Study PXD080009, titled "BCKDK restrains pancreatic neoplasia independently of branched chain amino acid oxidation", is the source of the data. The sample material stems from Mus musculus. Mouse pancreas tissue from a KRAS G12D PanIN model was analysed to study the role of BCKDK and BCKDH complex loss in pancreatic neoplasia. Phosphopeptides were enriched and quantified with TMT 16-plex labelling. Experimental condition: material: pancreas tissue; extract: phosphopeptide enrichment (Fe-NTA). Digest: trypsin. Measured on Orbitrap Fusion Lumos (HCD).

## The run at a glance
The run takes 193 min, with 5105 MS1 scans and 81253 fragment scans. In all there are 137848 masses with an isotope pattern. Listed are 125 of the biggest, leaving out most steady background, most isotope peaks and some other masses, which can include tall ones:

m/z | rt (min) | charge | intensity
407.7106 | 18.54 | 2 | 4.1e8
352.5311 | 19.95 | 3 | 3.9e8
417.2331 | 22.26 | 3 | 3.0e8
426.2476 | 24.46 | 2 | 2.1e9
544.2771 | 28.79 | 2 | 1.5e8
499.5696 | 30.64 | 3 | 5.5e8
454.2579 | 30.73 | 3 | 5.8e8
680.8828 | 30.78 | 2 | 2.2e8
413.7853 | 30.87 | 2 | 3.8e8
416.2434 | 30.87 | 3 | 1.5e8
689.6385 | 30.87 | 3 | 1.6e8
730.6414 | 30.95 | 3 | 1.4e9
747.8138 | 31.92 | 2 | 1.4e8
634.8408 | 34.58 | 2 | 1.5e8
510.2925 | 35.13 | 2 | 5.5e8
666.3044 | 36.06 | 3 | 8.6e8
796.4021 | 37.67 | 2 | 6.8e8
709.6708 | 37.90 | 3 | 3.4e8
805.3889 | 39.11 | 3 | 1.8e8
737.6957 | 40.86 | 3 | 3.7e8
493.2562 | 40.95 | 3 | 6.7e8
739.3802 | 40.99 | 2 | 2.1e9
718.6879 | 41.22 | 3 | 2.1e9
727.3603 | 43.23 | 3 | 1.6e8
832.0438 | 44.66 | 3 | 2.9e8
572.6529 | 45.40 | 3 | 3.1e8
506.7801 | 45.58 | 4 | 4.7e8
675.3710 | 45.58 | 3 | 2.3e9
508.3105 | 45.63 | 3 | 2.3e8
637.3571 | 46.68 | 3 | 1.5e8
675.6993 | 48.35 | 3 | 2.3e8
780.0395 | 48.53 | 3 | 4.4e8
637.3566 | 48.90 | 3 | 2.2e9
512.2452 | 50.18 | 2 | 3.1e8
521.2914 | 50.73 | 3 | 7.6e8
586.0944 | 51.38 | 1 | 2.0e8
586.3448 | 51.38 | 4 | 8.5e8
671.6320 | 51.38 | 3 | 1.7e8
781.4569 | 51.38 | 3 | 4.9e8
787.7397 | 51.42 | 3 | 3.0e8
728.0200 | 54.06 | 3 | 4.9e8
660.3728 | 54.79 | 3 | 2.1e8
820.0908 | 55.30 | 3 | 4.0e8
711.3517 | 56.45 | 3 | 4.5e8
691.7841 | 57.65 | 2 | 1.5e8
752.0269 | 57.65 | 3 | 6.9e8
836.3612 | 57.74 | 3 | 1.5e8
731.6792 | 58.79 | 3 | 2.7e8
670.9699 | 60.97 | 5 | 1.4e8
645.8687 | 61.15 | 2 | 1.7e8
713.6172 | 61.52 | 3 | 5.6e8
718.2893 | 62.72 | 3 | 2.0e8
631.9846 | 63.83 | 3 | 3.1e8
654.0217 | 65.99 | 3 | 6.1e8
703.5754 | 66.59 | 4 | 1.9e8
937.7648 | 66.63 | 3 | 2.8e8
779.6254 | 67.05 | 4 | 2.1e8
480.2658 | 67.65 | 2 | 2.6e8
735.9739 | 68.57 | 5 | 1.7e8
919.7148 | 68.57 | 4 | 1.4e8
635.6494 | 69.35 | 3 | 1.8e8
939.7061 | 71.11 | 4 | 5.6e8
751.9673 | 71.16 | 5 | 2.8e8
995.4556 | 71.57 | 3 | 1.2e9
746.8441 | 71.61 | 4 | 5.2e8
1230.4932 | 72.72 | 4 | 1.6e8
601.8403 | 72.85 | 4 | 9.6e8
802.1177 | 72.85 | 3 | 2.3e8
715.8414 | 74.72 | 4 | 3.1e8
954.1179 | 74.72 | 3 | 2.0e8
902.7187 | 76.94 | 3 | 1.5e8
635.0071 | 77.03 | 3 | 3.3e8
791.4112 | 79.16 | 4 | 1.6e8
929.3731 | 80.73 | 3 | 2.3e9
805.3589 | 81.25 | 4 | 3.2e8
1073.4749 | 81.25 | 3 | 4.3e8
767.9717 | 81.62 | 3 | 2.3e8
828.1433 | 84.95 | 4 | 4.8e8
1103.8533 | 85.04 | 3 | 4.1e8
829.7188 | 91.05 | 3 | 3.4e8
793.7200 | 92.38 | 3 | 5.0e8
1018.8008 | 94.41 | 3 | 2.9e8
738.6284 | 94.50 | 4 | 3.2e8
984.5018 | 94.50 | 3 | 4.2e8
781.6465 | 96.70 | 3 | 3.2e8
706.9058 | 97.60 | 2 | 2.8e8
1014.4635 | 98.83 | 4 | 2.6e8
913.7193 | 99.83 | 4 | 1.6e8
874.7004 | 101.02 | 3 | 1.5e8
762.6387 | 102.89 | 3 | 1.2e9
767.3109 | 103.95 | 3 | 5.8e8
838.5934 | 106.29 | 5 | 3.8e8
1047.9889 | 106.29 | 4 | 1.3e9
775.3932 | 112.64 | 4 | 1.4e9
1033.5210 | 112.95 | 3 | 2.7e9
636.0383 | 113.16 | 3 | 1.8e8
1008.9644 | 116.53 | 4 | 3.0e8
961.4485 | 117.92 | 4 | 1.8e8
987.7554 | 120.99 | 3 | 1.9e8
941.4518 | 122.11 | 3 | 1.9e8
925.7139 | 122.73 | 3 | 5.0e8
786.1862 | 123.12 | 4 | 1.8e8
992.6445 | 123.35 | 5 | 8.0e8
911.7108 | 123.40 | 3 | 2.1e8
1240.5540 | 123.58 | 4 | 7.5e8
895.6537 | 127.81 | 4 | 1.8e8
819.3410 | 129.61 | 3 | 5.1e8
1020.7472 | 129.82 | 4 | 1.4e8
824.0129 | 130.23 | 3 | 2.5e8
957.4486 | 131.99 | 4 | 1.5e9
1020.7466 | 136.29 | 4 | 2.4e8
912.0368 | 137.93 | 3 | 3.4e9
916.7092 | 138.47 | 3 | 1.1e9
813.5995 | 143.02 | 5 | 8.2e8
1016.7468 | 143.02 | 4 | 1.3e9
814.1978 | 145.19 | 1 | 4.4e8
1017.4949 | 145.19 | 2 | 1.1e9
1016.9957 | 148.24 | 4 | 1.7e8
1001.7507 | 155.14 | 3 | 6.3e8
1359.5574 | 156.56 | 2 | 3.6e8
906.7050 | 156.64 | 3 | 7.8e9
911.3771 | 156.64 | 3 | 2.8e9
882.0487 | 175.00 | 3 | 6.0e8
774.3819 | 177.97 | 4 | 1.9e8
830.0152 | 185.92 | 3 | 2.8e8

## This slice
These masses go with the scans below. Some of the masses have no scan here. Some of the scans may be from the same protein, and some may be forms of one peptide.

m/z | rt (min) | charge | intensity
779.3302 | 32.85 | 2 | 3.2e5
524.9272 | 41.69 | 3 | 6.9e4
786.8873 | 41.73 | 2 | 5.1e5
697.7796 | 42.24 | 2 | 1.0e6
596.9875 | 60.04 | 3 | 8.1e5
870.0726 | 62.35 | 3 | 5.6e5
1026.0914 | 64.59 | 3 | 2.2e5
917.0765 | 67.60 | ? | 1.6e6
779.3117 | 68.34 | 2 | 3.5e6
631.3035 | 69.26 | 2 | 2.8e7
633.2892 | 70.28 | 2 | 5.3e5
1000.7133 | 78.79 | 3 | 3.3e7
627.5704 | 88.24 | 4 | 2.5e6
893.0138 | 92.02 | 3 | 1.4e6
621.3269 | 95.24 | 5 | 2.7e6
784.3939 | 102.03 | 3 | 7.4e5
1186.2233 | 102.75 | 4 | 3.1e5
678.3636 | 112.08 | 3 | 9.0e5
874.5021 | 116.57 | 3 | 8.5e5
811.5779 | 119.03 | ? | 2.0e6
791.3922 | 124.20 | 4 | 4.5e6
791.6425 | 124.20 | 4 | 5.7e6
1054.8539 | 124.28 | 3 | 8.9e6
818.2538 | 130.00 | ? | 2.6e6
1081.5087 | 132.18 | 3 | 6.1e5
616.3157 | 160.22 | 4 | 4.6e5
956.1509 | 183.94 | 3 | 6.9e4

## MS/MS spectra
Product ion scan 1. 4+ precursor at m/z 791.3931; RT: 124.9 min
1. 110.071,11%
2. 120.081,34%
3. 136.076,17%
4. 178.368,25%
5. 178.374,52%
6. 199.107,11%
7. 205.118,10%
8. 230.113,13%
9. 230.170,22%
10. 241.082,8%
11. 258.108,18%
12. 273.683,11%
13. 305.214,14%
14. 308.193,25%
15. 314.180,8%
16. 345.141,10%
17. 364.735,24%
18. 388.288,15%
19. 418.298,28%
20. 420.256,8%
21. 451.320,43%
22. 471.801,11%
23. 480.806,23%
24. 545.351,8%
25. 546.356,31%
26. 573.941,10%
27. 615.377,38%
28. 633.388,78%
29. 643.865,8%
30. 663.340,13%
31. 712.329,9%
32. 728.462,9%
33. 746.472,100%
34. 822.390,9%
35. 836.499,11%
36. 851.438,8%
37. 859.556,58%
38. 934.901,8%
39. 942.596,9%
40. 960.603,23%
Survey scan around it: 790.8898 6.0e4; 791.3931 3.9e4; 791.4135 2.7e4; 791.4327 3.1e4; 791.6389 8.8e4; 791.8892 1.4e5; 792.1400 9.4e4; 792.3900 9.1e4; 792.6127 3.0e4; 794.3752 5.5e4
Annotated peaks: 205.12 [y2 +VS], 418.30 [b1 +[+304.2071]-L], 546.36 [b2 +Q], 633.39 [b3 +S], 746.47 [b4 +L], 859.56 [b5 +L], 960.60 [b6 +T], 615.38 [b3-H2O], 728.46 [b4-H2O], 942.60 [b6-H2O], 230.11 [int. TQ], 258.11 [int. QE], 305.21 [tag ion]
Candidate sequences: {"[+304.2071]-LQSLLTS[+79.9663]QENSSTTSPARNSLTQEVS": "low, 45%", "[+304.2071]-LQSLLTSQENSSTTS[+79.9663]PARNSLTQEVS": "very low, 20%", "[+304.2071]-LQSLLTSQENSSTTSPARNS[+79.9663]LTQEVS": "very low, 10%", "[+304.2071]-LQSLLTSQENSSTTSPARNSLT[+79.9663]QEVS": "very low, 5%"}
Localization is not certain.
From: Complement component receptor 1-like protein (Cr1l, Q64735), if the peptide is right

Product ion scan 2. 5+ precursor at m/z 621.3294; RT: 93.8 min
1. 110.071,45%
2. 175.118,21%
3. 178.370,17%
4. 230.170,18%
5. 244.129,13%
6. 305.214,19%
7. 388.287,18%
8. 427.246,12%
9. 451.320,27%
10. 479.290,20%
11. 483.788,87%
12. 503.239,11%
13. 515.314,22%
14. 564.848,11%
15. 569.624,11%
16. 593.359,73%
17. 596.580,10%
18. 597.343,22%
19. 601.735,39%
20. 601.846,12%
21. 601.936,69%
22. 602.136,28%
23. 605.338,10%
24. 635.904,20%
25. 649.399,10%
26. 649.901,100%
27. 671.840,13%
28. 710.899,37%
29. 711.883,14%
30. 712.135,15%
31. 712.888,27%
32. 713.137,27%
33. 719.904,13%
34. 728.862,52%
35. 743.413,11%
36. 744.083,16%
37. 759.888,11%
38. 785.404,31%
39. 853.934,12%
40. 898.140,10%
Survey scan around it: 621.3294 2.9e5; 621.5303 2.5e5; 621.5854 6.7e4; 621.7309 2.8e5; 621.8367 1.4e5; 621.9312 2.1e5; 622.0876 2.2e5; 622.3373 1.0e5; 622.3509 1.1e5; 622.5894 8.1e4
Annotated peaks: 175.12 [y1 +R], 515.31 [b3^2 +[+304.2071]-YK[+304.2071]E], 564.85 [b4^2 +V], 593.36 [b5^2 +G], 649.90 [b6^2 +I], 479.29 [b7^3 +H], 503.24 [y4-H3PO4], 671.84 [y8-H3PO4^2], 728.86 [y9-H3PO4^2], 785.40 [y10-H3PO4^2], 853.93 [y11-H3PO4^2], 601.74 [parent-H3PO4^5], 110.07 [Imm-H], 305.21 [tag ion], 601.94 [parent-H3PO4^5 M+1], 602.14 [parent-H3PO4^5 M+2]
Candidate sequences: {"[+304.2071]-YK[+304.2071]EVGIHLNYK[+304.2071]EDS[+79.9663]C[+57.0215]VR": "high, 99%"}
From: Complement component receptor 1-like protein (Cr1l, Q64735)

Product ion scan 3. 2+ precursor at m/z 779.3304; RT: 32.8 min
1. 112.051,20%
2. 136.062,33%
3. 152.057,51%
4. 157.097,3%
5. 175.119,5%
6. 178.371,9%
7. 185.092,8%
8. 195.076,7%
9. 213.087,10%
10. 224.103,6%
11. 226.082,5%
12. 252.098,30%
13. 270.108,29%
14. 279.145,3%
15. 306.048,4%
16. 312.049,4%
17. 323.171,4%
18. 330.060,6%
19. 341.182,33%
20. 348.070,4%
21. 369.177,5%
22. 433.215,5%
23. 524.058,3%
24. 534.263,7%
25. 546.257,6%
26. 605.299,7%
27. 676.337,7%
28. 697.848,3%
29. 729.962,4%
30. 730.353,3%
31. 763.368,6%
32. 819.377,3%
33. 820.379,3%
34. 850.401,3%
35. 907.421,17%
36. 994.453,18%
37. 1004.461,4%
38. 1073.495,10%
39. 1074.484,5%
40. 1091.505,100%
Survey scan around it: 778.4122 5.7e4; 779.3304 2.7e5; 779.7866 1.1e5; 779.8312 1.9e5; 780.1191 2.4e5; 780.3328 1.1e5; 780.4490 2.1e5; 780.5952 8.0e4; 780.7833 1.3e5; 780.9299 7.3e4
Annotated peaks: 175.12 [y1 +R], 433.22 [y4 +GSN], 534.26 [y5 +T], 605.30 [y6 +A], 676.34 [y7 +A], 763.37 [y8 +S], 850.40 [y9 +S], 907.42 [y10 +G], 994.45 [y11 +S], 1091.51 [y12 +P], 546.26 [y12^2], 1073.50 [y12-H2O], 1074.48 [y12-NH3], 213.09 [b2-H3PO4], 270.11 [b3-H3PO4], 369.18 [b4-H3PO4], 157.10 [int. GV], 185.09 [int. PS], 341.18 [int. GVPS]
Candidate sequences: {"[+42.0106]-ST[+79.9663]GVPSGSSAATGSNR": "low, 50%", "[+42.0106]-S[+79.9663]TGVPSGSSAATGSNR": "low, 50%"}
Localization is not certain.
From: Vesicle-associated membrane protein 3 (Vamp3, P63024)

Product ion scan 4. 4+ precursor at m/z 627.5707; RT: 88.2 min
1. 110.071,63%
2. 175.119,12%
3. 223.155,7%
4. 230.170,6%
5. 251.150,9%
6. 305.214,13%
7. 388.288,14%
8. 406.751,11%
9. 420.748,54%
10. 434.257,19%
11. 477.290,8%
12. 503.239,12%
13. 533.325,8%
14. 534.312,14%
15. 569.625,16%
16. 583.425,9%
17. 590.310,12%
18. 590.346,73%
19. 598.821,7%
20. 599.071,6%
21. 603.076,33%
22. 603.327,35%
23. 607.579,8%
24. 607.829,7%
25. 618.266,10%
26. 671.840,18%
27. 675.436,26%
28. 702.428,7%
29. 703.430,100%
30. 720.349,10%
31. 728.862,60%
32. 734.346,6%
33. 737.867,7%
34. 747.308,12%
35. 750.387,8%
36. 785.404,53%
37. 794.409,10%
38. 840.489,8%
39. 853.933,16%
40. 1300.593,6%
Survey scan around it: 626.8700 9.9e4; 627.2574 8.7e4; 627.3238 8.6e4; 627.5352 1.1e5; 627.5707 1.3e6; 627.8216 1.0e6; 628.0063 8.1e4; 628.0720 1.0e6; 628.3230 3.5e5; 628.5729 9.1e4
Annotated peaks: 175.12 [y1 +R], 434.26 [b1 +[+304.2071]-E], 533.33 [b2 +V], 590.35 [b3 +G], 703.43 [b4 +I], 840.49 [b5 +H], 420.75 [b5^2], 477.29 [b6^2 +L], 534.31 [b7^2 +N], 503.24 [y4-H3PO4], 618.27 [y5-H3PO4], 747.31 [y6-H3PO4], 590.31 [y7-H3PO4^2], 671.84 [y8-H3PO4^2], 728.86 [y9-H3PO4^2], 785.40 [y10-H3PO4^2], 853.93 [y11-H3PO4^2], 675.44 [a4], 603.08 [parent-H3PO4^4], 223.16 [int. IH-CO], 251.15 [int. IH], 110.07 [Imm-H], 305.21 [tag ion], 603.33 [parent-H3PO4^4 M+1]
Candidate sequences: {"[+304.2071]-EVGIHLNYK[+304.2071]EDS[+79.9663]C[+57.0215]VR": "high, 99%"}
From: Complement component receptor 1-like protein (Cr1l, Q64735)

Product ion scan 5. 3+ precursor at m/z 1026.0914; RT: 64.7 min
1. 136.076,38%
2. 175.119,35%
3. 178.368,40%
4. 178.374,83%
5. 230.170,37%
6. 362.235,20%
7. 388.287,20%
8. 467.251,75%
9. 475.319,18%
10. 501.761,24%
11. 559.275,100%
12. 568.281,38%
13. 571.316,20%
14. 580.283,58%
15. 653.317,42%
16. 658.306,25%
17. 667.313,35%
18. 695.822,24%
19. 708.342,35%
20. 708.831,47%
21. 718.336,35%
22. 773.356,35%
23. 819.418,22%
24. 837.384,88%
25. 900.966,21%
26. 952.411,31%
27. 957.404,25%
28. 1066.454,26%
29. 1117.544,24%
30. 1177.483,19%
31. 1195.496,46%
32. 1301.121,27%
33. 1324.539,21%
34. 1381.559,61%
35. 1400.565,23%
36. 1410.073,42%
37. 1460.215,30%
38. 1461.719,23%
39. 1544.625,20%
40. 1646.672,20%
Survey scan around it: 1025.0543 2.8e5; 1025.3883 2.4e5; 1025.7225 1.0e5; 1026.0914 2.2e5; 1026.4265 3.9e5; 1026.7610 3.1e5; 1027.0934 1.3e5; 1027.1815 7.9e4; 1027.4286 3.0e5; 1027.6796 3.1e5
Annotated peaks: 175.12 [y1 +R], 580.28 [y5], 708.34 [y6 +Q], 837.38 [y7 +E], 952.41 [y8 +D], 1066.45 [y9 +N], 1195.50 [y10 +E], 1324.54 [y11 +E], 1381.56 [y12 +G], 1544.63 [y13 +Y], 467.25 [b5^2], 1177.48 [y10-H2O], 501.76 [b6-H3PO4^2], 1117.54 [b7-H3PO4], 559.28 [b7-H3PO4^2], 667.31 [b9-H3PO4^2], 136.08 [Imm-Y]
Candidate sequences: {"[+304.2071]-RVEEDS[+79.9663]DSETYGEENDEQGNFSR": "fairly high, 95%"}
From: Cell death regulator Aven (Aven, Q9D9K3)

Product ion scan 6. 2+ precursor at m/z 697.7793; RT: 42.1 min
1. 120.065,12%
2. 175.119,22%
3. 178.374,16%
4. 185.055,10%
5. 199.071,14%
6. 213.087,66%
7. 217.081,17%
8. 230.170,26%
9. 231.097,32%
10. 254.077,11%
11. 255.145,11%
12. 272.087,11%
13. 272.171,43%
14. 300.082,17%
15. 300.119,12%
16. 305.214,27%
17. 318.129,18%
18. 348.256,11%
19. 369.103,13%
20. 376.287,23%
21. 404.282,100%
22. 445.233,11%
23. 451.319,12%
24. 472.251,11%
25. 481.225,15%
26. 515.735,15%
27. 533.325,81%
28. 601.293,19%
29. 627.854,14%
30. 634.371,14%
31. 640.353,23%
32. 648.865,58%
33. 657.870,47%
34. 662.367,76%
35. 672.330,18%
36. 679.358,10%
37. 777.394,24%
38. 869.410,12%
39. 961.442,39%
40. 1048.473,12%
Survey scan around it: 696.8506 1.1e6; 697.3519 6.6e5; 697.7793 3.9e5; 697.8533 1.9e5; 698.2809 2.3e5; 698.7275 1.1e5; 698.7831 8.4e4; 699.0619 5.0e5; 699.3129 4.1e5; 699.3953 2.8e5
Annotated peaks: 120.07 [y1 +T], 404.28 [b1 +[+304.2071]-V], 533.33 [b2 +E], 662.37 [b3 +E], 777.39 [b4 +D], 231.10 [y2-H2O], 318.13 [y3-H2O], 961.44 [b6-H3PO4], 1048.47 [b7-H3PO4], 376.29 [a1], 634.37 [a3], 199.07 [int. SE-H2O], 217.08 [int. SE], 305.21 [tag ion]
Candidate sequences: {"[+304.2071]-VEEDS[+79.9663]DSET": "fairly high, 95%"}
From: Cell death regulator Aven (Aven, Q9D9K3)

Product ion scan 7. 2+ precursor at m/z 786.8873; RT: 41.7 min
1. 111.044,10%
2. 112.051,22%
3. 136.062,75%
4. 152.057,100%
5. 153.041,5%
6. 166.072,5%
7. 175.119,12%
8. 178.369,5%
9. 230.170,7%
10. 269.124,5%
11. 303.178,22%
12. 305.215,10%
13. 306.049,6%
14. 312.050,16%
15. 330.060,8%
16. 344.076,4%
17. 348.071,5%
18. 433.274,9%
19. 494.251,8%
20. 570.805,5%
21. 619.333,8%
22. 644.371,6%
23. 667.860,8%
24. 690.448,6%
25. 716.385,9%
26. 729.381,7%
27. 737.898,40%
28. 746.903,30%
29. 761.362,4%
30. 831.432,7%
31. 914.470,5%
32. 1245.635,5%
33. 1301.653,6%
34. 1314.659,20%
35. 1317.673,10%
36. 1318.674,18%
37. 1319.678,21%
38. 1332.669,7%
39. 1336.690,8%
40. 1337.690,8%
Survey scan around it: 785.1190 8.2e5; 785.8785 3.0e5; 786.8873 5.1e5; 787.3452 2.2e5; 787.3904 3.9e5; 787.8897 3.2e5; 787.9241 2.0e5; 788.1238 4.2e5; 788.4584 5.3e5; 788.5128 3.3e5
Annotated peaks: 175.12 [y1 +R], 303.18 [y2 +Q], 831.43 [y7], 433.27 [b1 +[+304.2071]-Q], 914.47 [y8-H3PO4], 644.37 [b3-H3PO4], 737.90 [parent-H3PO4^2], 305.22 [tag ion]
Candidate sequences: {"[+304.2071]-QQT[+79.9663]QSALEQR": "fairly high, 95%"}
From: C2 domain-containing protein 5 (C2cd5, Q7TPS5)

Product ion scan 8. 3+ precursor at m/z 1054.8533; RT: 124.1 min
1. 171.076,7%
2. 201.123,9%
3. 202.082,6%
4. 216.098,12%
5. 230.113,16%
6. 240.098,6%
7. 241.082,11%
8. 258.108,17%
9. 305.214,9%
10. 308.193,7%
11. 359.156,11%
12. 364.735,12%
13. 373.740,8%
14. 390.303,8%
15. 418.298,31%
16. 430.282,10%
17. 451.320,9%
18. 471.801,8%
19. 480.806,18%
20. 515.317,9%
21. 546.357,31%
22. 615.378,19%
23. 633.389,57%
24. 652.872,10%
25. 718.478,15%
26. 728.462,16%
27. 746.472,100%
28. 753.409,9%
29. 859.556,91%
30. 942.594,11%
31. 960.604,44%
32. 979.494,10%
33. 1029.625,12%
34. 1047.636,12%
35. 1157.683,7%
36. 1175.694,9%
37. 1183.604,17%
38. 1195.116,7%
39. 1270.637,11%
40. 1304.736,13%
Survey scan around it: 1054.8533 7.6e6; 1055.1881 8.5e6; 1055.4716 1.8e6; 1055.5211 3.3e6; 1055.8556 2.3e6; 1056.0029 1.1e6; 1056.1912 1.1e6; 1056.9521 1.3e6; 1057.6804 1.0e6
Annotated peaks: 418.30 [b1 +[+304.2071]-L], 546.36 [b2 +Q], 633.39 [b3 +S], 746.47 [b4 +L], 859.56 [b5 +L], 960.60 [b6 +T], 1047.64 [b7 +S], 1175.69 [b8 +Q], 1304.74 [b9 +E], 1183.60 [y11-H3PO4], 1270.64 [y12-H3PO4], 615.38 [b3-H2O], 728.46 [b4-H2O], 942.59 [b6-H2O], 1029.63 [b7-H2O], 1157.68 [b8-H2O], 1195.12 [b20-H3PO4^2], 390.30 [a1], 718.48 [a4], 201.12 [int. SL], 202.08 [int. NS], 216.10 [int. QS], 230.11 [int. TQ], 240.10 [int. QE-H2O], 258.11 [int. QE], 359.16 [int. TQE], 305.21 [tag ion]
Candidate sequences: {"[+304.2071]-LQSLLTSQENSSTTSPARNS[+79.9663]LTQEVS": "low, 45%", "[+304.2071]-LQSLLTSQENSSTTS[+79.9663]PARNSLTQEVS": "very low, 30%", "[+304.2071]-LQSLLTSQENSSTTSPARNSLTQEVS[+79.9663]": "very low, 5%", "[+304.2071]-LQSLLTSQENSSTTSPARNSLT[+79.9663]QEVS": "very low, 5%"}
Localization is not certain.
From: Complement component receptor 1-like protein (Cr1l, Q64735)

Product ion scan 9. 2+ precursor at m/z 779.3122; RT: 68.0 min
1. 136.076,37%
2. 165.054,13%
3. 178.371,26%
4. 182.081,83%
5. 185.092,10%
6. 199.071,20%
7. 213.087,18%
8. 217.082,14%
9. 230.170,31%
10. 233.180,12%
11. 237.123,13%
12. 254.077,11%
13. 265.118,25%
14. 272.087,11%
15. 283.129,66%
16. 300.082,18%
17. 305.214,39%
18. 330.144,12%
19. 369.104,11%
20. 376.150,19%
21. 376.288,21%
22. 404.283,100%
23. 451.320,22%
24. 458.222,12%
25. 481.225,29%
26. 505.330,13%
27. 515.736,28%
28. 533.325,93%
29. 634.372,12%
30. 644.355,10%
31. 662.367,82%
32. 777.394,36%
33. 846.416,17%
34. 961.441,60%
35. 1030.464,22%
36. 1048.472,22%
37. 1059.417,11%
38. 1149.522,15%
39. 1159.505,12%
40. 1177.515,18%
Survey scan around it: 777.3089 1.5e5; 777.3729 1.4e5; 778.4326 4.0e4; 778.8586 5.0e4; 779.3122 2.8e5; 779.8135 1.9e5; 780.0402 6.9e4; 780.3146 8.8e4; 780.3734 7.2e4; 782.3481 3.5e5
Compared with scan 6, this peptide measures about 163.07 Da heavier. Recurring here: that scan's b1, b2, b3 and b4. Moved by the same mass: that scan's y1 to 283.13 (y2 here).
Annotated peaks: 182.08 [y1 +Y], 283.13 [y2 +T], 404.28 [b1 +[+304.2071]-V], 533.33 [b2 +E], 662.37 [b3 +E], 777.39 [b4 +D], 1059.42 [b6 +S[+79.9663]D], 265.12 [y2-H2O], 644.36 [b3-H2O], 846.42 [b5-H3PO4], 961.44 [b6-H3PO4], 1048.47 [b7-H3PO4], 1177.52 [b8-H3PO4], 376.29 [a1], 505.33 [a2], 634.37 [a3], 199.07 [int. SE-H2O], 217.08 [int. SE], 136.08 [Imm-Y], 305.21 [tag ion]
Candidate sequences: {"[+304.2071]-VEEDS[+79.9663]DSETY": "high, 99%"}
From: Cell death regulator Aven (Aven, Q9D9K3)

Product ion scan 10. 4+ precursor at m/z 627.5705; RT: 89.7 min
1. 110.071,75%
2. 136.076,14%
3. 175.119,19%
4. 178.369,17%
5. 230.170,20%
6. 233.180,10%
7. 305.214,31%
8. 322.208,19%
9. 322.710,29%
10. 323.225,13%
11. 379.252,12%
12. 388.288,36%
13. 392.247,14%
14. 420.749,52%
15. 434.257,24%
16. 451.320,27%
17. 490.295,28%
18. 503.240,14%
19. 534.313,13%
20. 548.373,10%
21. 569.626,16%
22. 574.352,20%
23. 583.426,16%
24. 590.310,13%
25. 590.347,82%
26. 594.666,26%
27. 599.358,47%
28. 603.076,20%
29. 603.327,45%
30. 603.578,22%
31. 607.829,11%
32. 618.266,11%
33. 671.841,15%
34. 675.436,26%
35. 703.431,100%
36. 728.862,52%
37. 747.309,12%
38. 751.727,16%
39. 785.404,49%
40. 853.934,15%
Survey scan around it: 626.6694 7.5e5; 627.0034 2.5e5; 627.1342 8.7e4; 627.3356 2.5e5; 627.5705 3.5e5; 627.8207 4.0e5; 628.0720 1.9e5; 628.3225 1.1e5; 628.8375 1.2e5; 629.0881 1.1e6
The same precursor as scan 4. The peaks in common include that scan's b1, b3, b4, b5^2, b7^2 and y1.
Annotated peaks: 175.12 [y1 +R], 434.26 [b1 +[+304.2071]-E], 590.35 [b3 +VG], 703.43 [b4 +I], 420.75 [b5^2 +H], 534.31 [b7^2 +LN], 503.24 [y4-H3PO4], 618.27 [y5-H3PO4], 747.31 [y6-H3PO4], 590.31 [y7-H3PO4^2], 671.84 [y8-H3PO4^2], 728.86 [y9-H3PO4^2], 785.40 [y10-H3PO4^2], 853.93 [y11-H3PO4^2], 675.44 [a4], 603.08 [parent-H3PO4^4], 110.07 [Imm-H], 136.08 [Imm-Y], 305.21 [tag ion], 603.33 [parent-H3PO4^4 M+1], 603.58 [parent-H3PO4^4 M+2]
Candidate sequences: {"[+304.2071]-EVGIHLNYK[+304.2071]EDS[+79.9663]C[+57.0215]VR": "high, 99%"}
From: Complement component receptor 1-like protein (Cr1l, Q64735)

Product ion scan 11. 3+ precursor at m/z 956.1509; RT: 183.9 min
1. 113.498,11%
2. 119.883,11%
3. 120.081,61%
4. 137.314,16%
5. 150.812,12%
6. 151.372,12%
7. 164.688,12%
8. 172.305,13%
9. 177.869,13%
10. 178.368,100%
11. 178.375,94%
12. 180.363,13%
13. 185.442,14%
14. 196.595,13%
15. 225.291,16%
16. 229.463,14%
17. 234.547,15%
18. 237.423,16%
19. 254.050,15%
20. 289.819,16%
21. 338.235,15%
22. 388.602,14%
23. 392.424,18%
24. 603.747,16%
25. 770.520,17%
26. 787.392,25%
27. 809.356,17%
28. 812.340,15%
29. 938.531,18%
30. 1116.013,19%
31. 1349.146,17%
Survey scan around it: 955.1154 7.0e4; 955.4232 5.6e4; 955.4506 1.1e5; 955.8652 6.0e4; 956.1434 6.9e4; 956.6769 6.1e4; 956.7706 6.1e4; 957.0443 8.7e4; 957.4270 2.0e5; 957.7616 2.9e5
Annotated peaks: none made
Candidate sequences: not identified

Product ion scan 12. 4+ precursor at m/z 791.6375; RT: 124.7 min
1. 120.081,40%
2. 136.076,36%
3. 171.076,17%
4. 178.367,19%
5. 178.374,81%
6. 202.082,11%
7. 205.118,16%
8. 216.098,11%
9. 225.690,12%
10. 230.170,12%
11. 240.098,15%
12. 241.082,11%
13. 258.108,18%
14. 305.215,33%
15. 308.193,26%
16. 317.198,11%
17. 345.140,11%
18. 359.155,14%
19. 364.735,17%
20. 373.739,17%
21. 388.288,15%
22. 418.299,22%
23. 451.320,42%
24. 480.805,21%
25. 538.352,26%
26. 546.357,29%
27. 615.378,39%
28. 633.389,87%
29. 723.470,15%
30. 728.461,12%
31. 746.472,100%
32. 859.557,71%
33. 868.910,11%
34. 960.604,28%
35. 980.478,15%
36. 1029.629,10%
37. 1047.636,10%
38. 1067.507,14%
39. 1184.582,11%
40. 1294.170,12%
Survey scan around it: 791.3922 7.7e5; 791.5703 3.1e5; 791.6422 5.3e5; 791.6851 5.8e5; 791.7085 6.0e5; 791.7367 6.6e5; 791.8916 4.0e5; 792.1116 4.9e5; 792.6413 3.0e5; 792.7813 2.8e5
Annotated peaks: 205.12 [y2 +VS], 418.30 [b1 +[+304.2071]-L], 546.36 [b2 +Q], 633.39 [b3 +S], 746.47 [b4 +L], 859.56 [b5 +L], 960.60 [b6 +T], 1047.64 [b7 +S], 1184.58 [y11-NH3], 615.38 [b3-H2O], 728.46 [b4-H2O], 1029.63 [b7-H2O], 202.08 [int. NS], 216.10 [int. QS], 240.10 [int. QE-H2O], 258.11 [int. QE], 345.14 [int. SQE], 359.16 [int. TQE], 305.22 [tag ion]
Candidate sequences: {"[+304.2071]-LQSLLTSQEN[+0.9840]S[+79.9663]STTSPARNSLTQEVS": "very low, 35%", "[+304.2071]-LQSLLTSQENS[+79.9663]STTSPARN[+0.9840]SLTQEVS": "very low, 35%", "[+304.2071]-LQSLLTSQENS[+79.9663]STTSPARNSLTQ[+0.9840]EVS": "very low, 10%"}
From: Complement component receptor 1-like protein (Cr1l, Q64735), if the peptide is right

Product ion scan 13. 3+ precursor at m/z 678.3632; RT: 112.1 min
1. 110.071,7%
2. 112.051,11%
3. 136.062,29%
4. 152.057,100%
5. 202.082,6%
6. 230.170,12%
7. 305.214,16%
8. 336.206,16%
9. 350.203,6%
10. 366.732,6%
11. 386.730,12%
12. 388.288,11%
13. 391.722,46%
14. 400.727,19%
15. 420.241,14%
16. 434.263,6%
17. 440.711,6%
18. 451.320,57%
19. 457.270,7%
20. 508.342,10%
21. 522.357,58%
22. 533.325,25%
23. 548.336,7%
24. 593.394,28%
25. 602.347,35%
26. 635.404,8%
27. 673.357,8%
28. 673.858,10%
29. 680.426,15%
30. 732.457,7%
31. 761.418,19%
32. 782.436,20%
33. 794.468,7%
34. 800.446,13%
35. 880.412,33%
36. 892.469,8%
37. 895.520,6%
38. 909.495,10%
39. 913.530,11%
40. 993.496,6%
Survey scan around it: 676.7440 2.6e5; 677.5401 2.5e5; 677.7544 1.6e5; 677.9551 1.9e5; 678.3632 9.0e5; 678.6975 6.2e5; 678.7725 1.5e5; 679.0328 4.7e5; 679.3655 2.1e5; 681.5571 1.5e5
Annotated peaks: 451.32 [y1 +K[+304.2071]], 522.36 [y2 +A], 593.39 [y3 +A], 680.43 [y4 +S], 794.47 [y5 +N], 909.50 [y6 +D], 420.24 [b1 +[+304.2071]-D], 533.33 [b2 +L], 892.47 [y6-NH3], 602.35 [b3-H3PO4], 800.45 [b5-H3PO4], 880.41 [b5-H2O], 913.53 [b6-H3PO4], 993.50 [b6-H2O], 202.08 [int. NS], 305.21 [tag ion]
Candidate sequences: {"[+304.2071]-DLS[+79.9663]PTLLDNSAAK[+304.2071]": "high, 99%"}
From: CTTNBP2 N-terminal-like protein (Cttnbp2nl, Q99LJ0)

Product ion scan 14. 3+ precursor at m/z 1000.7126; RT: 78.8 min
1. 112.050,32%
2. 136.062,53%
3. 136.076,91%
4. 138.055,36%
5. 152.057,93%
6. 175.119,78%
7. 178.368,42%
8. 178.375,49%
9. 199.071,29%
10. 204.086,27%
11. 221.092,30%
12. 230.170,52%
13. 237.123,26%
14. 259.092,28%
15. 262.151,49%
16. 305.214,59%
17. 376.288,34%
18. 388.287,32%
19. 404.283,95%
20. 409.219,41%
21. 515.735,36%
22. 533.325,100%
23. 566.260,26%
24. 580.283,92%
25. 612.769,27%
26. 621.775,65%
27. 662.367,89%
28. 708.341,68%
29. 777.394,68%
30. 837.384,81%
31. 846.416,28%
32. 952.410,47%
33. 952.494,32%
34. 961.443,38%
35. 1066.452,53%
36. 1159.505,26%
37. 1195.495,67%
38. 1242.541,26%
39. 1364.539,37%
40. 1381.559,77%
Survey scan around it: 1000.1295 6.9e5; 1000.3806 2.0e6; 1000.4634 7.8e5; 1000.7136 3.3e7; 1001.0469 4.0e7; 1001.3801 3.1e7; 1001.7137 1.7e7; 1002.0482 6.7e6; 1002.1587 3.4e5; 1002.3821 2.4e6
Compared with scan 5, this peptide measures about 76.14 Da lighter. The peaks in common include scan 5's y1, y5, y6, y7, y8, y9, y10 and y12.
Annotated peaks: 175.12 [y1 +R], 262.15 [y2 +S], 409.22 [y3 +F], 580.28 [y5 +GN], 708.34 [y6 +Q], 837.38 [y7 +E], 952.41 [y8 +D], 1066.45 [y9 +N], 1195.50 [y10 +E], 1381.56 [y12 +GE], 404.28 [b1 +[+304.2071]-V], 533.33 [b2 +E], 662.37 [b3 +E], 777.39 [b4 +D], 1364.54 [y12-NH3], 846.42 [b5-H3PO4], 961.44 [b6-H3PO4], 376.29 [a1], 221.09 [int. YG], 259.09 [int. EE], 136.08 [Imm-Y], 305.21 [tag ion]
Candidate sequences: {"[+304.2071]-VEEDS[+79.9663]DS[+79.9663]ETYGEENDEQGNFSR": "low, 50%", "[+304.2071]-VEEDS[+79.9663]DSET[+79.9663]YGEENDEQGNFSR": "very low, 25%", "[+304.2071]-VEEDS[+79.9663]DSETY[+79.9663]GEENDEQGNFSR": "very low, 10%"}
Localization is not certain.
From: Cell death regulator Aven (Aven, Q9D9K3)

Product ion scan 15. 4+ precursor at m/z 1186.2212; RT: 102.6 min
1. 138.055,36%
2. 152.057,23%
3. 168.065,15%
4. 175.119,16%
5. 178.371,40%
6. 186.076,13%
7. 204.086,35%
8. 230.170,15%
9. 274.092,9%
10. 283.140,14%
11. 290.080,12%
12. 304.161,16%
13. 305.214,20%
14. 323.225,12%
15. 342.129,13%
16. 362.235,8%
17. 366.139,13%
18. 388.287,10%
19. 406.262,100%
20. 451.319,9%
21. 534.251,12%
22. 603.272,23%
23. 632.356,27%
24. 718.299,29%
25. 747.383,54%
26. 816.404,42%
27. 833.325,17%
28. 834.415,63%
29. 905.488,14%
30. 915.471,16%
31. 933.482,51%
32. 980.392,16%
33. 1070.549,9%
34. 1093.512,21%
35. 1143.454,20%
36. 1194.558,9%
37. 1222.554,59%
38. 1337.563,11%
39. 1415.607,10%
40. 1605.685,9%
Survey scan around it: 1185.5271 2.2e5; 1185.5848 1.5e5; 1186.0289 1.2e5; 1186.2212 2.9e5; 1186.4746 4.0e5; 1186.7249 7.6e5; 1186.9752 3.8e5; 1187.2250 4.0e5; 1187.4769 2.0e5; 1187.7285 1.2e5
Annotated peaks: 175.12 [y1 +R], 304.16 [y2 +E], 534.25 [y4 +TE], 406.26 [b1 +[+304.2071]-T], 632.36 [b3 +PE], 747.38 [b4 +D], 834.42 [b5 +S], 933.48 [b6 +V], 1093.51 [b7 +C[+57.0215]], 1222.55 [b8 +E], 603.27 [y5-H3PO4], 718.30 [y6-H3PO4], 833.33 [y7-H3PO4], 980.39 [y8-H3PO4], 1143.45 [y9-H3PO4], 816.40 [b5-H2O], 915.47 [b6-H2O], 905.49 [a6], 1194.56 [a8], 283.14 [int. PAN], 290.08 [int. C[+57.0215]E], 342.13 [int. PED], 305.21 [tag ion]
Candidate sequences: {"[+304.2071]-TPEDSVC[+57.0215]EPANNGVS[+79.9663]EEEES[+79.9663]EGEK[+304.2071]EYFDDS[+79.9663]TEER": "fairly high, 85%"}
From: Serum response factor-binding protein 1 (Srfbp1, Q9CZ91)

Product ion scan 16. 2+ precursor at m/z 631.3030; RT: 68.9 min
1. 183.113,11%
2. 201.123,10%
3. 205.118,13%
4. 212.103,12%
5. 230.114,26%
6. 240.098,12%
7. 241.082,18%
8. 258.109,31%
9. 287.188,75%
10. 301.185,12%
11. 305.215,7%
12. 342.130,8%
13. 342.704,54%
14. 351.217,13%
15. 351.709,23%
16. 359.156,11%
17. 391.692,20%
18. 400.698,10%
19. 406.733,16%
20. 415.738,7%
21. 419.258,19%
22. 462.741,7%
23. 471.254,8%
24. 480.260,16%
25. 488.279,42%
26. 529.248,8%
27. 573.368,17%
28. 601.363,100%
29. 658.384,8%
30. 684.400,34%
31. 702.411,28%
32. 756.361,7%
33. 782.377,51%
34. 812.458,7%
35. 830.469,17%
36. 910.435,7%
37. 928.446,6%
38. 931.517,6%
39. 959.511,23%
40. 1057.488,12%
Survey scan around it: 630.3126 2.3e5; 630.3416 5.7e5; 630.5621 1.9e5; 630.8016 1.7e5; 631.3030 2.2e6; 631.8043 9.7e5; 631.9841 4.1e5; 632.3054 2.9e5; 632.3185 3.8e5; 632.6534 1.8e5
Annotated peaks: 205.12 [y2 +VS], 419.26 [b1 +[+304.2071]-N], 928.45 [b5], 1057.49 [b6 +E], 488.28 [b2-H3PO4], 601.36 [b3-H3PO4], 702.41 [b4-H3PO4], 782.38 [b4-H2O], 830.47 [b5-H3PO4], 910.44 [b5-H2O], 959.51 [b6-H3PO4], 359.16 [int. TQE], 305.22 [tag ion]
Candidate sequences: {"[+304.2071]-NS[+79.9663]LTQEVS": "high, 99%"}
From: Complement component receptor 1-like protein (Cr1l, Q64735)

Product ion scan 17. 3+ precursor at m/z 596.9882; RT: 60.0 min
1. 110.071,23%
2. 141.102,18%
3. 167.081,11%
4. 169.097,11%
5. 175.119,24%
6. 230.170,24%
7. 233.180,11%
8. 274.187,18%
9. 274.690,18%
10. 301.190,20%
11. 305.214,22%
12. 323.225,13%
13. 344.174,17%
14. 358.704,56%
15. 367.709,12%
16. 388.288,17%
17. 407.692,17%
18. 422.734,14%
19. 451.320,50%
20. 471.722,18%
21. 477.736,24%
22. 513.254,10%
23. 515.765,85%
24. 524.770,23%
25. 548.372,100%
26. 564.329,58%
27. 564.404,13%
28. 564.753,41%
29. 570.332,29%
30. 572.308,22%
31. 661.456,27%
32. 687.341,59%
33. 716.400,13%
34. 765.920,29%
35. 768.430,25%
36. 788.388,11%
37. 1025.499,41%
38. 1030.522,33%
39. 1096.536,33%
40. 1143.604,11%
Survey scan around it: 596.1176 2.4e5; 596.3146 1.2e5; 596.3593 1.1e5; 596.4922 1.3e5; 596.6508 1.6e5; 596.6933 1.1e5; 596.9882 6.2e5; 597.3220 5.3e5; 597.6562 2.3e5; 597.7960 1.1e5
Annotated peaks: 451.32 [y1 +K[+304.2071]], 548.37 [y2 +P], 274.69 [y2^2], 661.46 [y3 +L], 407.69 [b4^2], 471.72 [b5^2 +Q], 564.75 [b7^2 +AD], 301.19 [b3-H3PO4^2], 716.40 [b4-H3PO4], 358.70 [b4-H3PO4^2], 422.73 [b5-H3PO4^2], 1030.52 [b7-H3PO4], 515.77 [b7-H3PO4^2], 1143.60 [b8-H3PO4], 572.31 [b8-H3PO4^2], 564.33 [parent-H3PO4^3], 305.21 [tag ion]
Candidate sequences: {"[+304.2071]-RAS[+79.9663]DQADLPK[+304.2071]": "high, 99%"}
From: Ephexin-1 (Ngef, Q8CHT1)

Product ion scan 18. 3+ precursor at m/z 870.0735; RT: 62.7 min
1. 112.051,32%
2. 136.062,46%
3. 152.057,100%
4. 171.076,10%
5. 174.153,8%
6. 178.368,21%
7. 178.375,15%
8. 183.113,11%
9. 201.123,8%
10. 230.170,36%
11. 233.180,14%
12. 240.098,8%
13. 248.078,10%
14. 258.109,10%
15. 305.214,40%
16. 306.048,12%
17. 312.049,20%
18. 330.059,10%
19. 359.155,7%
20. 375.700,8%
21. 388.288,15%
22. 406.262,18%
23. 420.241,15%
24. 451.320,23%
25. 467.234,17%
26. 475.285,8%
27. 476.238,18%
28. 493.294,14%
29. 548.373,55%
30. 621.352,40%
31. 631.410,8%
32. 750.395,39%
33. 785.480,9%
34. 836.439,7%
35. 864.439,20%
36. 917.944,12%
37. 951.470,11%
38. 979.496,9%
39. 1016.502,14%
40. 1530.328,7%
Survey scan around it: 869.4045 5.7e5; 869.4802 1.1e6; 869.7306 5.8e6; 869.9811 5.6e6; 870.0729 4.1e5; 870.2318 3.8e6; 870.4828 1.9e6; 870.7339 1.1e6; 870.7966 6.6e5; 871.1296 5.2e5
Annotated peaks: 406.26 [b1 +[+304.2071]-T], 493.29 [b2 +S], 621.35 [b3 +Q], 750.40 [b4 +E], 864.44 [b5 +N], 951.47 [b6 +S], 1016.50 [y9-NH3], 475.29 [b2-H2O], 917.94 [b15-H3PO4^2], 836.44 [a5], 359.16 [int. TQE], 305.21 [tag ion]
Candidate sequences: {"[+304.2071]-TSQENSSTTS[+79.9663]PARNSLTQEVS": "very low, 35%", "[+304.2071]-TSQENSS[+79.9663]TTSPARNSLTQEVS": "very low, 25%", "[+304.2071]-TSQENSSTTSPARNS[+79.9663]LTQEVS": "very low, 10%", "[+304.2071]-TSQENSST[+79.9663]TSPARNSLTQEVS": "very low, 10%"}
Localization is not certain.
From: Complement component receptor 1-like protein (Cr1l, Q64735), if the peptide is right

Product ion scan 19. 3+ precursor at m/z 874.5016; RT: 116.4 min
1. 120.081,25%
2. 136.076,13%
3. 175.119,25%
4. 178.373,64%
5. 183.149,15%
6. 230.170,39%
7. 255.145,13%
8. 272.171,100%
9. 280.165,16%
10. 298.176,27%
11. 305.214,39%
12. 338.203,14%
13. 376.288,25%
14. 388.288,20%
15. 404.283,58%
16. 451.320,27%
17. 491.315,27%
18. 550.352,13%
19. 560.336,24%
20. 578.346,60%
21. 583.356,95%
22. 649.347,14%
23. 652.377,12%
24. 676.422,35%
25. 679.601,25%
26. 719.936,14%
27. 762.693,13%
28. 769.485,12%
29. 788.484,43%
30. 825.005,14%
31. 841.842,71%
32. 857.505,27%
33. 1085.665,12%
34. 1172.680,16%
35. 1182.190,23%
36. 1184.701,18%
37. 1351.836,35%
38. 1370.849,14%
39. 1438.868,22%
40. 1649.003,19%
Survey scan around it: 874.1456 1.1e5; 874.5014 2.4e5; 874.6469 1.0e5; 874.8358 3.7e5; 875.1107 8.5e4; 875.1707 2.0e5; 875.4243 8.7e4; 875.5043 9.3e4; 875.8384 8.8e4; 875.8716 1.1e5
Annotated peaks: 175.12 [y1 +R], 272.17 [y2 +P], 583.36 [y5 +PTI], 404.28 [b1 +[+304.2071]-V], 491.32 [b2 +S], 578.35 [b3 +S], 788.48 [b5 +PL], 1172.68 [b9], 255.15 [y2-NH3], 652.38 [y6-H3PO4], 1351.84 [y10-H3PO4], 676.42 [y10-H3PO4^2], 1438.87 [y11-H3PO4], 719.94 [y11-H3PO4^2], 1649.00 [y13-H3PO4], 825.01 [y13-H3PO4^2], 560.34 [b3-H2O], 857.51 [b6-H2O], 376.29 [a1], 550.35 [a3], 841.84 [parent-H3PO4^3], 280.17 [int. SPL-H2O], 298.18 [int. SPL], 305.21 [tag ion]
Candidate sequences: {"[+304.2071]-VSSPLSPLSPGIK[+304.2071]S[+79.9663]PTIPR": "high, 99%"}
From: CTTNBP2 N-terminal-like protein (Cttnbp2nl, Q99LJ0)

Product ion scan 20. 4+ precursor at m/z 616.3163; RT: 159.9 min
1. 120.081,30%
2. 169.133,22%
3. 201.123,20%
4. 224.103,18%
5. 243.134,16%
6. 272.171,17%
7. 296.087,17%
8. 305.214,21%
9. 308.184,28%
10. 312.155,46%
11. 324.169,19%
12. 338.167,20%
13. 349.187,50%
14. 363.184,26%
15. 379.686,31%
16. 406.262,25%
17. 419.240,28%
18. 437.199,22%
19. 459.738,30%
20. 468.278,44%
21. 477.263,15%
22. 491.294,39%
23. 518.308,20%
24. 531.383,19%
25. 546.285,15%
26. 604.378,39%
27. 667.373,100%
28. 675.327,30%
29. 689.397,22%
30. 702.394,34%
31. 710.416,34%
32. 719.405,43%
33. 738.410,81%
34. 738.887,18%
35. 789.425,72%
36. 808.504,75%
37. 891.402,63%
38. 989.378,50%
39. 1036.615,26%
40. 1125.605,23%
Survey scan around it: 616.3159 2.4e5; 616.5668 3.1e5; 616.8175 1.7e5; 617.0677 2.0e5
Annotated peaks: 272.17 [y2 +PR], 419.24 [y3 +F], 518.31 [y4 +V], 308.18 [y5^2 +P], 702.39 [y6 +S], 789.43 [y7 +S], 406.26 [b1 +[+304.2071]-T], 667.37 [b4 +FGG], 738.41 [b5 +A], 1125.61 [y11-H3PO4], 710.42 [a5], 120.08 [Imm-F], 305.21 [tag ion]
Candidate sequences: {"[+304.2071]-TFGGAPGFSLGS[+79.9663]PLSSPVFPR": "fairly high, 85%", "[+304.2071]-TFGGAPGFS[+79.9663]LGSPLSSPVFPR": "very low, 15%"}
Localization is not certain.
From: Desmin (Des, P31001)

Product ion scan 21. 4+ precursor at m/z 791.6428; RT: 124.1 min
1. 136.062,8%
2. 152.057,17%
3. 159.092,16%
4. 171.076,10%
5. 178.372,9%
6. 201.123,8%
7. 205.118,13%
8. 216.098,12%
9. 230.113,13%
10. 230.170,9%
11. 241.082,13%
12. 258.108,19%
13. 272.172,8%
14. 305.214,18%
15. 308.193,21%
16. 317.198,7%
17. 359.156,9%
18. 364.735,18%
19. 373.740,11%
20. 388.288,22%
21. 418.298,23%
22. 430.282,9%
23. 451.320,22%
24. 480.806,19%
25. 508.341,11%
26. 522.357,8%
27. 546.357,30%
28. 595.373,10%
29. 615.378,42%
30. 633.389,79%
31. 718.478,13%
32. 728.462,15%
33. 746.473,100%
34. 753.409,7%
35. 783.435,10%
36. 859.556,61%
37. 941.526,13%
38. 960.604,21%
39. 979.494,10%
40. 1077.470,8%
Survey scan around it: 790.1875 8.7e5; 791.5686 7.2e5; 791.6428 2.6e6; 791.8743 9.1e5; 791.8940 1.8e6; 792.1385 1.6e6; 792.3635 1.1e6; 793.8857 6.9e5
Annotated peaks: 205.12 [y2 +VS], 418.30 [b1 +[+304.2071]-L], 546.36 [b2 +Q], 633.39 [b3 +S], 746.47 [b4 +L], 859.56 [b5 +L], 960.60 [b6 +T], 615.38 [b3-H2O], 728.46 [b4-H2O], 718.48 [a4], 201.12 [int. SL], 216.10 [int. QS], 230.11 [int. TQ], 258.11 [int. QE], 359.16 [int. TQE], 305.21 [tag ion]
Candidate sequences: {"[+304.2071]-LQSLLTSQENSSTTS[+79.9663]PARNSLTQEVS as its M+1 isotope": "very low, 35%", "[+304.2071]-LQSLLTSQENSSTTSPARNS[+79.9663]LTQEVS as its M+1 isotope": "very low, 20%", "[+304.2071]-LQSLLTSQENSSTTSPARNSLT[+79.9663]QEVS as its M+1 isotope": "very low, 10%", "[+304.2071]-LQSLLTSQENSS[+79.9663]TTSPARNSLTQEVS as its M+1 isotope": "very low, 5%"}
Localization is not certain.
From: Complement component receptor 1-like protein (Cr1l, Q64735), if the peptide is right

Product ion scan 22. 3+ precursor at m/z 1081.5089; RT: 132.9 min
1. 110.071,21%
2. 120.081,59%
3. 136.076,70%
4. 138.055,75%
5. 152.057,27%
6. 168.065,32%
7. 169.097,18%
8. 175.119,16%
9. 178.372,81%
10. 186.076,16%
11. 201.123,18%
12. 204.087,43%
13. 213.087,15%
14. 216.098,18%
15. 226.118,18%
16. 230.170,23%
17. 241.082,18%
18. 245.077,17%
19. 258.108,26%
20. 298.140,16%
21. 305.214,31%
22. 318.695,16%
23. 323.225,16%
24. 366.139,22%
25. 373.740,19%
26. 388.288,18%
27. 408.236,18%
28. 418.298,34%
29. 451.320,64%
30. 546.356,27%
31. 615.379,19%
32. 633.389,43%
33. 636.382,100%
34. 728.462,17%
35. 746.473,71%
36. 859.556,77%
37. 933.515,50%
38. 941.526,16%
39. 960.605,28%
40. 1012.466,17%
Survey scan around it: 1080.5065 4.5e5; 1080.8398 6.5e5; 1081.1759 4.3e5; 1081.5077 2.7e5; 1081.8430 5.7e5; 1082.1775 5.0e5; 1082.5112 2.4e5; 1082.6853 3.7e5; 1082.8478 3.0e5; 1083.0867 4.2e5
Annotated peaks: 418.30 [b1 +[+304.2071]-L], 546.36 [b2 +Q], 633.39 [b3 +S], 746.47 [b4 +L], 859.56 [b5 +L], 960.61 [b6 +T], 615.38 [b3-H2O], 728.46 [b4-H2O], 305.21 [tag ion]
Candidate sequences: {"[+304.2071]-LQSLLTS[+79.9663]QENSSTTS[+79.9663]PARNSLTQEVS": "very low, 15%", "[+304.2071]-LQSLLTS[+79.9663]QENSSTTSPARNS[+79.9663]LTQEVS": "very low, 10%", "[+304.2071]-LQSLLTS[+79.9663]QENSSTTSPARNSLT[+79.9663]QEVS": "very low, 5%"}
Localization is not certain.
From: Complement component receptor 1-like protein (Cr1l, Q64735), if the peptide is right

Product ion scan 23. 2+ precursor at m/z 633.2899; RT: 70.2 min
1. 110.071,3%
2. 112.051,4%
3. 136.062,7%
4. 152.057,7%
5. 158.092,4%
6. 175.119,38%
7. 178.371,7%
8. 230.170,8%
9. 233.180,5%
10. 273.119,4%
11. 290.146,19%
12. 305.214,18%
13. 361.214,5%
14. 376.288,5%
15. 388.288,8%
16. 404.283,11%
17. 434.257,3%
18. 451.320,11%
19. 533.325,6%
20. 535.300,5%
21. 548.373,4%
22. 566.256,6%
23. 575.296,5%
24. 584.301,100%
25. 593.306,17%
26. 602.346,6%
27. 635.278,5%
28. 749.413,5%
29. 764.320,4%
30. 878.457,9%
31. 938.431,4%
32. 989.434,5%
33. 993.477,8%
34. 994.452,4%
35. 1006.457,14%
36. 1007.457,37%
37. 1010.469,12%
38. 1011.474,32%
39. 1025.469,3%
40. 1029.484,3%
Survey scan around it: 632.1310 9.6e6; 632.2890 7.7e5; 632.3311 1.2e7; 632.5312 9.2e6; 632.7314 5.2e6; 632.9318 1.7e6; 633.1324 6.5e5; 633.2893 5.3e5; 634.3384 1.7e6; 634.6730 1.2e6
Annotated peaks: 175.12 [y1 +R], 290.15 [y2 +D], 566.26 [y4 +FE], 404.28 [b1 +[+304.2071]-V], 533.33 [b2 +E], 158.09 [y1-NH3], 273.12 [y2-NH3], 635.28 [y5-H3PO4], 764.32 [y6-H3PO4], 602.35 [b3-H3PO4], 749.41 [b4-H3PO4], 878.46 [b5-H3PO4], 993.48 [b6-H3PO4], 376.29 [a1], 584.30 [parent-H3PO4^2], 305.21 [tag ion]
Candidate sequences: {"[+304.2071]-VES[+79.9663]FEDR": "high, 99%"}
From: FYVE, RhoGEF and PH domain-containing protein 5 (Fgd5, Q80UZ0)

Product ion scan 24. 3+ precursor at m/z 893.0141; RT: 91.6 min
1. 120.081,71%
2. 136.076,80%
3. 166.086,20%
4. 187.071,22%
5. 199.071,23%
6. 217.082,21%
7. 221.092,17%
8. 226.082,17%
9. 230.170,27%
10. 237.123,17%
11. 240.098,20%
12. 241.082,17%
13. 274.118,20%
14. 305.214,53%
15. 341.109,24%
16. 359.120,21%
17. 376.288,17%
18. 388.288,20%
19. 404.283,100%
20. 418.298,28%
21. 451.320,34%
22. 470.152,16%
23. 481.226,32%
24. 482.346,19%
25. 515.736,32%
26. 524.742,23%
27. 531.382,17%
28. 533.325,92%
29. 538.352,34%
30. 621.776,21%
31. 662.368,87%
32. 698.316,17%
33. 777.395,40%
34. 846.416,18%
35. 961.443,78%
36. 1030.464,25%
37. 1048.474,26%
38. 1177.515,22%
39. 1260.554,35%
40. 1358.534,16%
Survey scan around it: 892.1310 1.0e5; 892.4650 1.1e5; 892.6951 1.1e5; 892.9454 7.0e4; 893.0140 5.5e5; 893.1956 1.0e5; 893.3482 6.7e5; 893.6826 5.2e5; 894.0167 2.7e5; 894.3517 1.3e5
Against scan 9, this peptide measures about 1119.41 Da heavier. Recurring here: that scan's b1, b2, b3 and b4.
Annotated peaks: 166.09 [y1 +F], 404.28 [b1 +[+304.2071]-V], 533.33 [b2 +E], 662.37 [b3 +E], 777.40 [b4 +D], 846.42 [b5-H3PO4], 961.44 [b6-H3PO4], 1048.47 [b7-H3PO4], 1177.52 [b8-H3PO4], 1358.53 [b9-H2O], 376.29 [a1], 187.07 [int. GE], 199.07 [int. SE-H2O], 217.08 [int. SE], 221.09 [int. YG], 341.11 [int. END-H2O], 359.12 [int. END], 120.08 [Imm-F], 136.08 [Imm-Y], 305.21 [tag ion]
Candidate sequences: {"[+304.2071]-VEEDS[+79.9663]DSETYGEENDEQGNF": "fairly high, 90%"}
From: Cell death regulator Aven (Aven, Q9D9K3)

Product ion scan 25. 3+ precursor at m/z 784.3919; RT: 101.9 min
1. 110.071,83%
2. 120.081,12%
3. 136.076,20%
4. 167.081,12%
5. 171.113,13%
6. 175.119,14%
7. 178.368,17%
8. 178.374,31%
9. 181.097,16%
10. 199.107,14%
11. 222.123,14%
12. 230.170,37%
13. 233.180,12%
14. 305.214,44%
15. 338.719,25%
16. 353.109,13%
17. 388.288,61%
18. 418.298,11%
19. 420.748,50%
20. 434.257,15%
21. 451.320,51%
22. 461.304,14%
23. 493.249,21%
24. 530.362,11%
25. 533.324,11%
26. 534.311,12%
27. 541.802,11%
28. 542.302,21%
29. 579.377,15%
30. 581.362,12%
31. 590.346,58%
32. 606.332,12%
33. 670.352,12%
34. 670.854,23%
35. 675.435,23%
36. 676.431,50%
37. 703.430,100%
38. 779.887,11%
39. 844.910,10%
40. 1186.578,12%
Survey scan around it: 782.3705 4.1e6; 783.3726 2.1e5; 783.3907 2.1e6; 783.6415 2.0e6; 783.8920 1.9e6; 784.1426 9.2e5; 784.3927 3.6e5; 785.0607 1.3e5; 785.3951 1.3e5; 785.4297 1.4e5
Against scan 10, the neutral mass is about 156.10 Da lighter. Recurring here: that scan's b1, b3, b4, b5^2 and b7^2.
Annotated peaks: 434.26 [b1 +[+304.2071]-E], 533.32 [b2 +V], 590.35 [b3 +G], 703.43 [b4 +I], 420.75 [b5^2 +H], 534.31 [b7^2 +LN], 1186.58 [y7-H3PO4], 675.44 [a4], 110.07 [Imm-H], 136.08 [Imm-Y], 305.21 [tag ion]
Candidate sequences: {"[+304.2071]-EVGIHLNYK[+304.2071]EDS[+79.9663]C[+57.0215]V": "low, 55%", "[+304.2071]-EVGIHLNY[+79.9663]K[+304.2071]EDSC[+57.0215]V": "very low, 5%"}
Localization is not certain.
From: Complement component receptor 1-like protein (Cr1l, Q64735), if the peptide is right

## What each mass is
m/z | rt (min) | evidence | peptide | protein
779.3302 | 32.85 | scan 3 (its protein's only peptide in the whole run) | [+42.0106]-ST[+79.9663]GVPSGSSAATGSNR (site uncertain) | Vamp3 (rests on one peptide)
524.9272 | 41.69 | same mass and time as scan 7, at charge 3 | [+304.2071]-QQT[+79.9663]QSALEQR | C2cd5
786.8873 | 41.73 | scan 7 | [+304.2071]-QQT[+79.9663]QSALEQR | C2cd5
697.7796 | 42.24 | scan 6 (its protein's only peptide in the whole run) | [+304.2071]-VEEDS[+79.9663]DSET | Aven (rests on one peptide)
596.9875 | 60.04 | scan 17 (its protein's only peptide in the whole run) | [+304.2071]-RAS[+79.9663]DQADLPK[+304.2071] | Ngef (rests on one peptide)
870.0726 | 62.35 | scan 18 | [+304.2071]-TSQENSSTTS[+79.9663]PARNSLTQEVS (only a guess) | Cr1l, if the peptide is right
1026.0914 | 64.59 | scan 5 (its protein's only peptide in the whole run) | [+304.2071]-RVEEDS[+79.9663]DSETYGEENDEQGNFSR | Aven (rests on one peptide)
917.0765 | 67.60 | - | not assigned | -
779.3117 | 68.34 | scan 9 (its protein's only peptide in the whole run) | [+304.2071]-VEEDS[+79.9663]DSETY | Aven (rests on one peptide)
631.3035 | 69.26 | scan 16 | [+304.2071]-NS[+79.9663]LTQEVS | Cr1l
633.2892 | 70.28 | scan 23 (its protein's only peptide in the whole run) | [+304.2071]-VES[+79.9663]FEDR | Fgd5 (rests on one peptide)
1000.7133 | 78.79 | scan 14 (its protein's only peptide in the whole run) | [+304.2071]-VEEDS[+79.9663]DS[+79.9663]ETYGEENDEQGNFSR (site uncertain) | Aven (rests on one peptide)
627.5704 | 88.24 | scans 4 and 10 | [+304.2071]-EVGIHLNYK[+304.2071]EDS[+79.9663]C[+57.0215]VR | Cr1l
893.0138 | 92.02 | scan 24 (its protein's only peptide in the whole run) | [+304.2071]-VEEDS[+79.9663]DSETYGEENDEQGNF | Aven (rests on one peptide)
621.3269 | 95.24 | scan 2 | [+304.2071]-YK[+304.2071]EVGIHLNYK[+304.2071]EDS[+79.9663]C[+57.0215]VR | Cr1l
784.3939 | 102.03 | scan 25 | [+304.2071]-EVGIHLNYK[+304.2071]EDS[+79.9663]C[+57.0215]V (uncertain) | Cr1l, if the peptide is right
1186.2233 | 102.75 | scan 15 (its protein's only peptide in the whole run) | [+304.2071]-TPEDSVC[+57.0215]EPANNGVS[+79.9663]EEEES[+79.9663]EGEK[+304.2071]EYFDDS[+79.9663]TEER | Srfbp1 (rests on one peptide)
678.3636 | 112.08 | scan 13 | [+304.2071]-DLS[+79.9663]PTLLDNSAAK[+304.2071] | Cttnbp2nl
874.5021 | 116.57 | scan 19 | [+304.2071]-VSSPLSPLSPGIK[+304.2071]S[+79.9663]PTIPR | Cttnbp2nl
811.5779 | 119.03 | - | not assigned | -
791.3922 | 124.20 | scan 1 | [+304.2071]-LQSLLTS[+79.9663]QENSSTTSPARNSLTQEVS (only a guess) | Cr1l, if the peptide is right
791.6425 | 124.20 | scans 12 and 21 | [+304.2071]-LQSLLTSQEN[+0.9840]S[+79.9663]STTSPARNSLTQEVS (only a guess) | Cr1l, if the peptide is right
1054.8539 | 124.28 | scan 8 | [+304.2071]-LQSLLTSQENSSTTSPARNS[+79.9663]LTQEVS (site uncertain) | Cr1l
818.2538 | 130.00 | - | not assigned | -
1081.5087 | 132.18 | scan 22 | [+304.2071]-LQSLLTS[+79.9663]QENSSTTS[+79.9663]PARNSLTQEVS (only a guess) | Cr1l, if the peptide is right
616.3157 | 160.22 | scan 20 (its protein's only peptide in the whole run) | [+304.2071]-TFGGAPGFSLGS[+79.9663]PLSSPVFPR (site uncertain) | Des (rests on one peptide)
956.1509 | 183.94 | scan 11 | not assigned | -

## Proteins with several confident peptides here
- Scans 2, 4, 8, 10 and 16: 4 peptides of Complement component receptor 1-like protein (Cr1l, Q64735). These scans cover residues 441-483 of its 483 residues. Scans 1, 12, 18, 21, 22 and 25 may belong here too.
- Scans 5, 6, 9, 14 and 24: 5 peptides of Cell death regulator Aven (Aven, Q9D9K3). These scans cover residues 77-99 of its 342 residues.
- Scans 13 and 19: 2 peptides of CTTNBP2 N-terminal-like protein (Cttnbp2nl, Q99LJ0). These scans cover residues 486-498 and 554-572 of its 638 residues.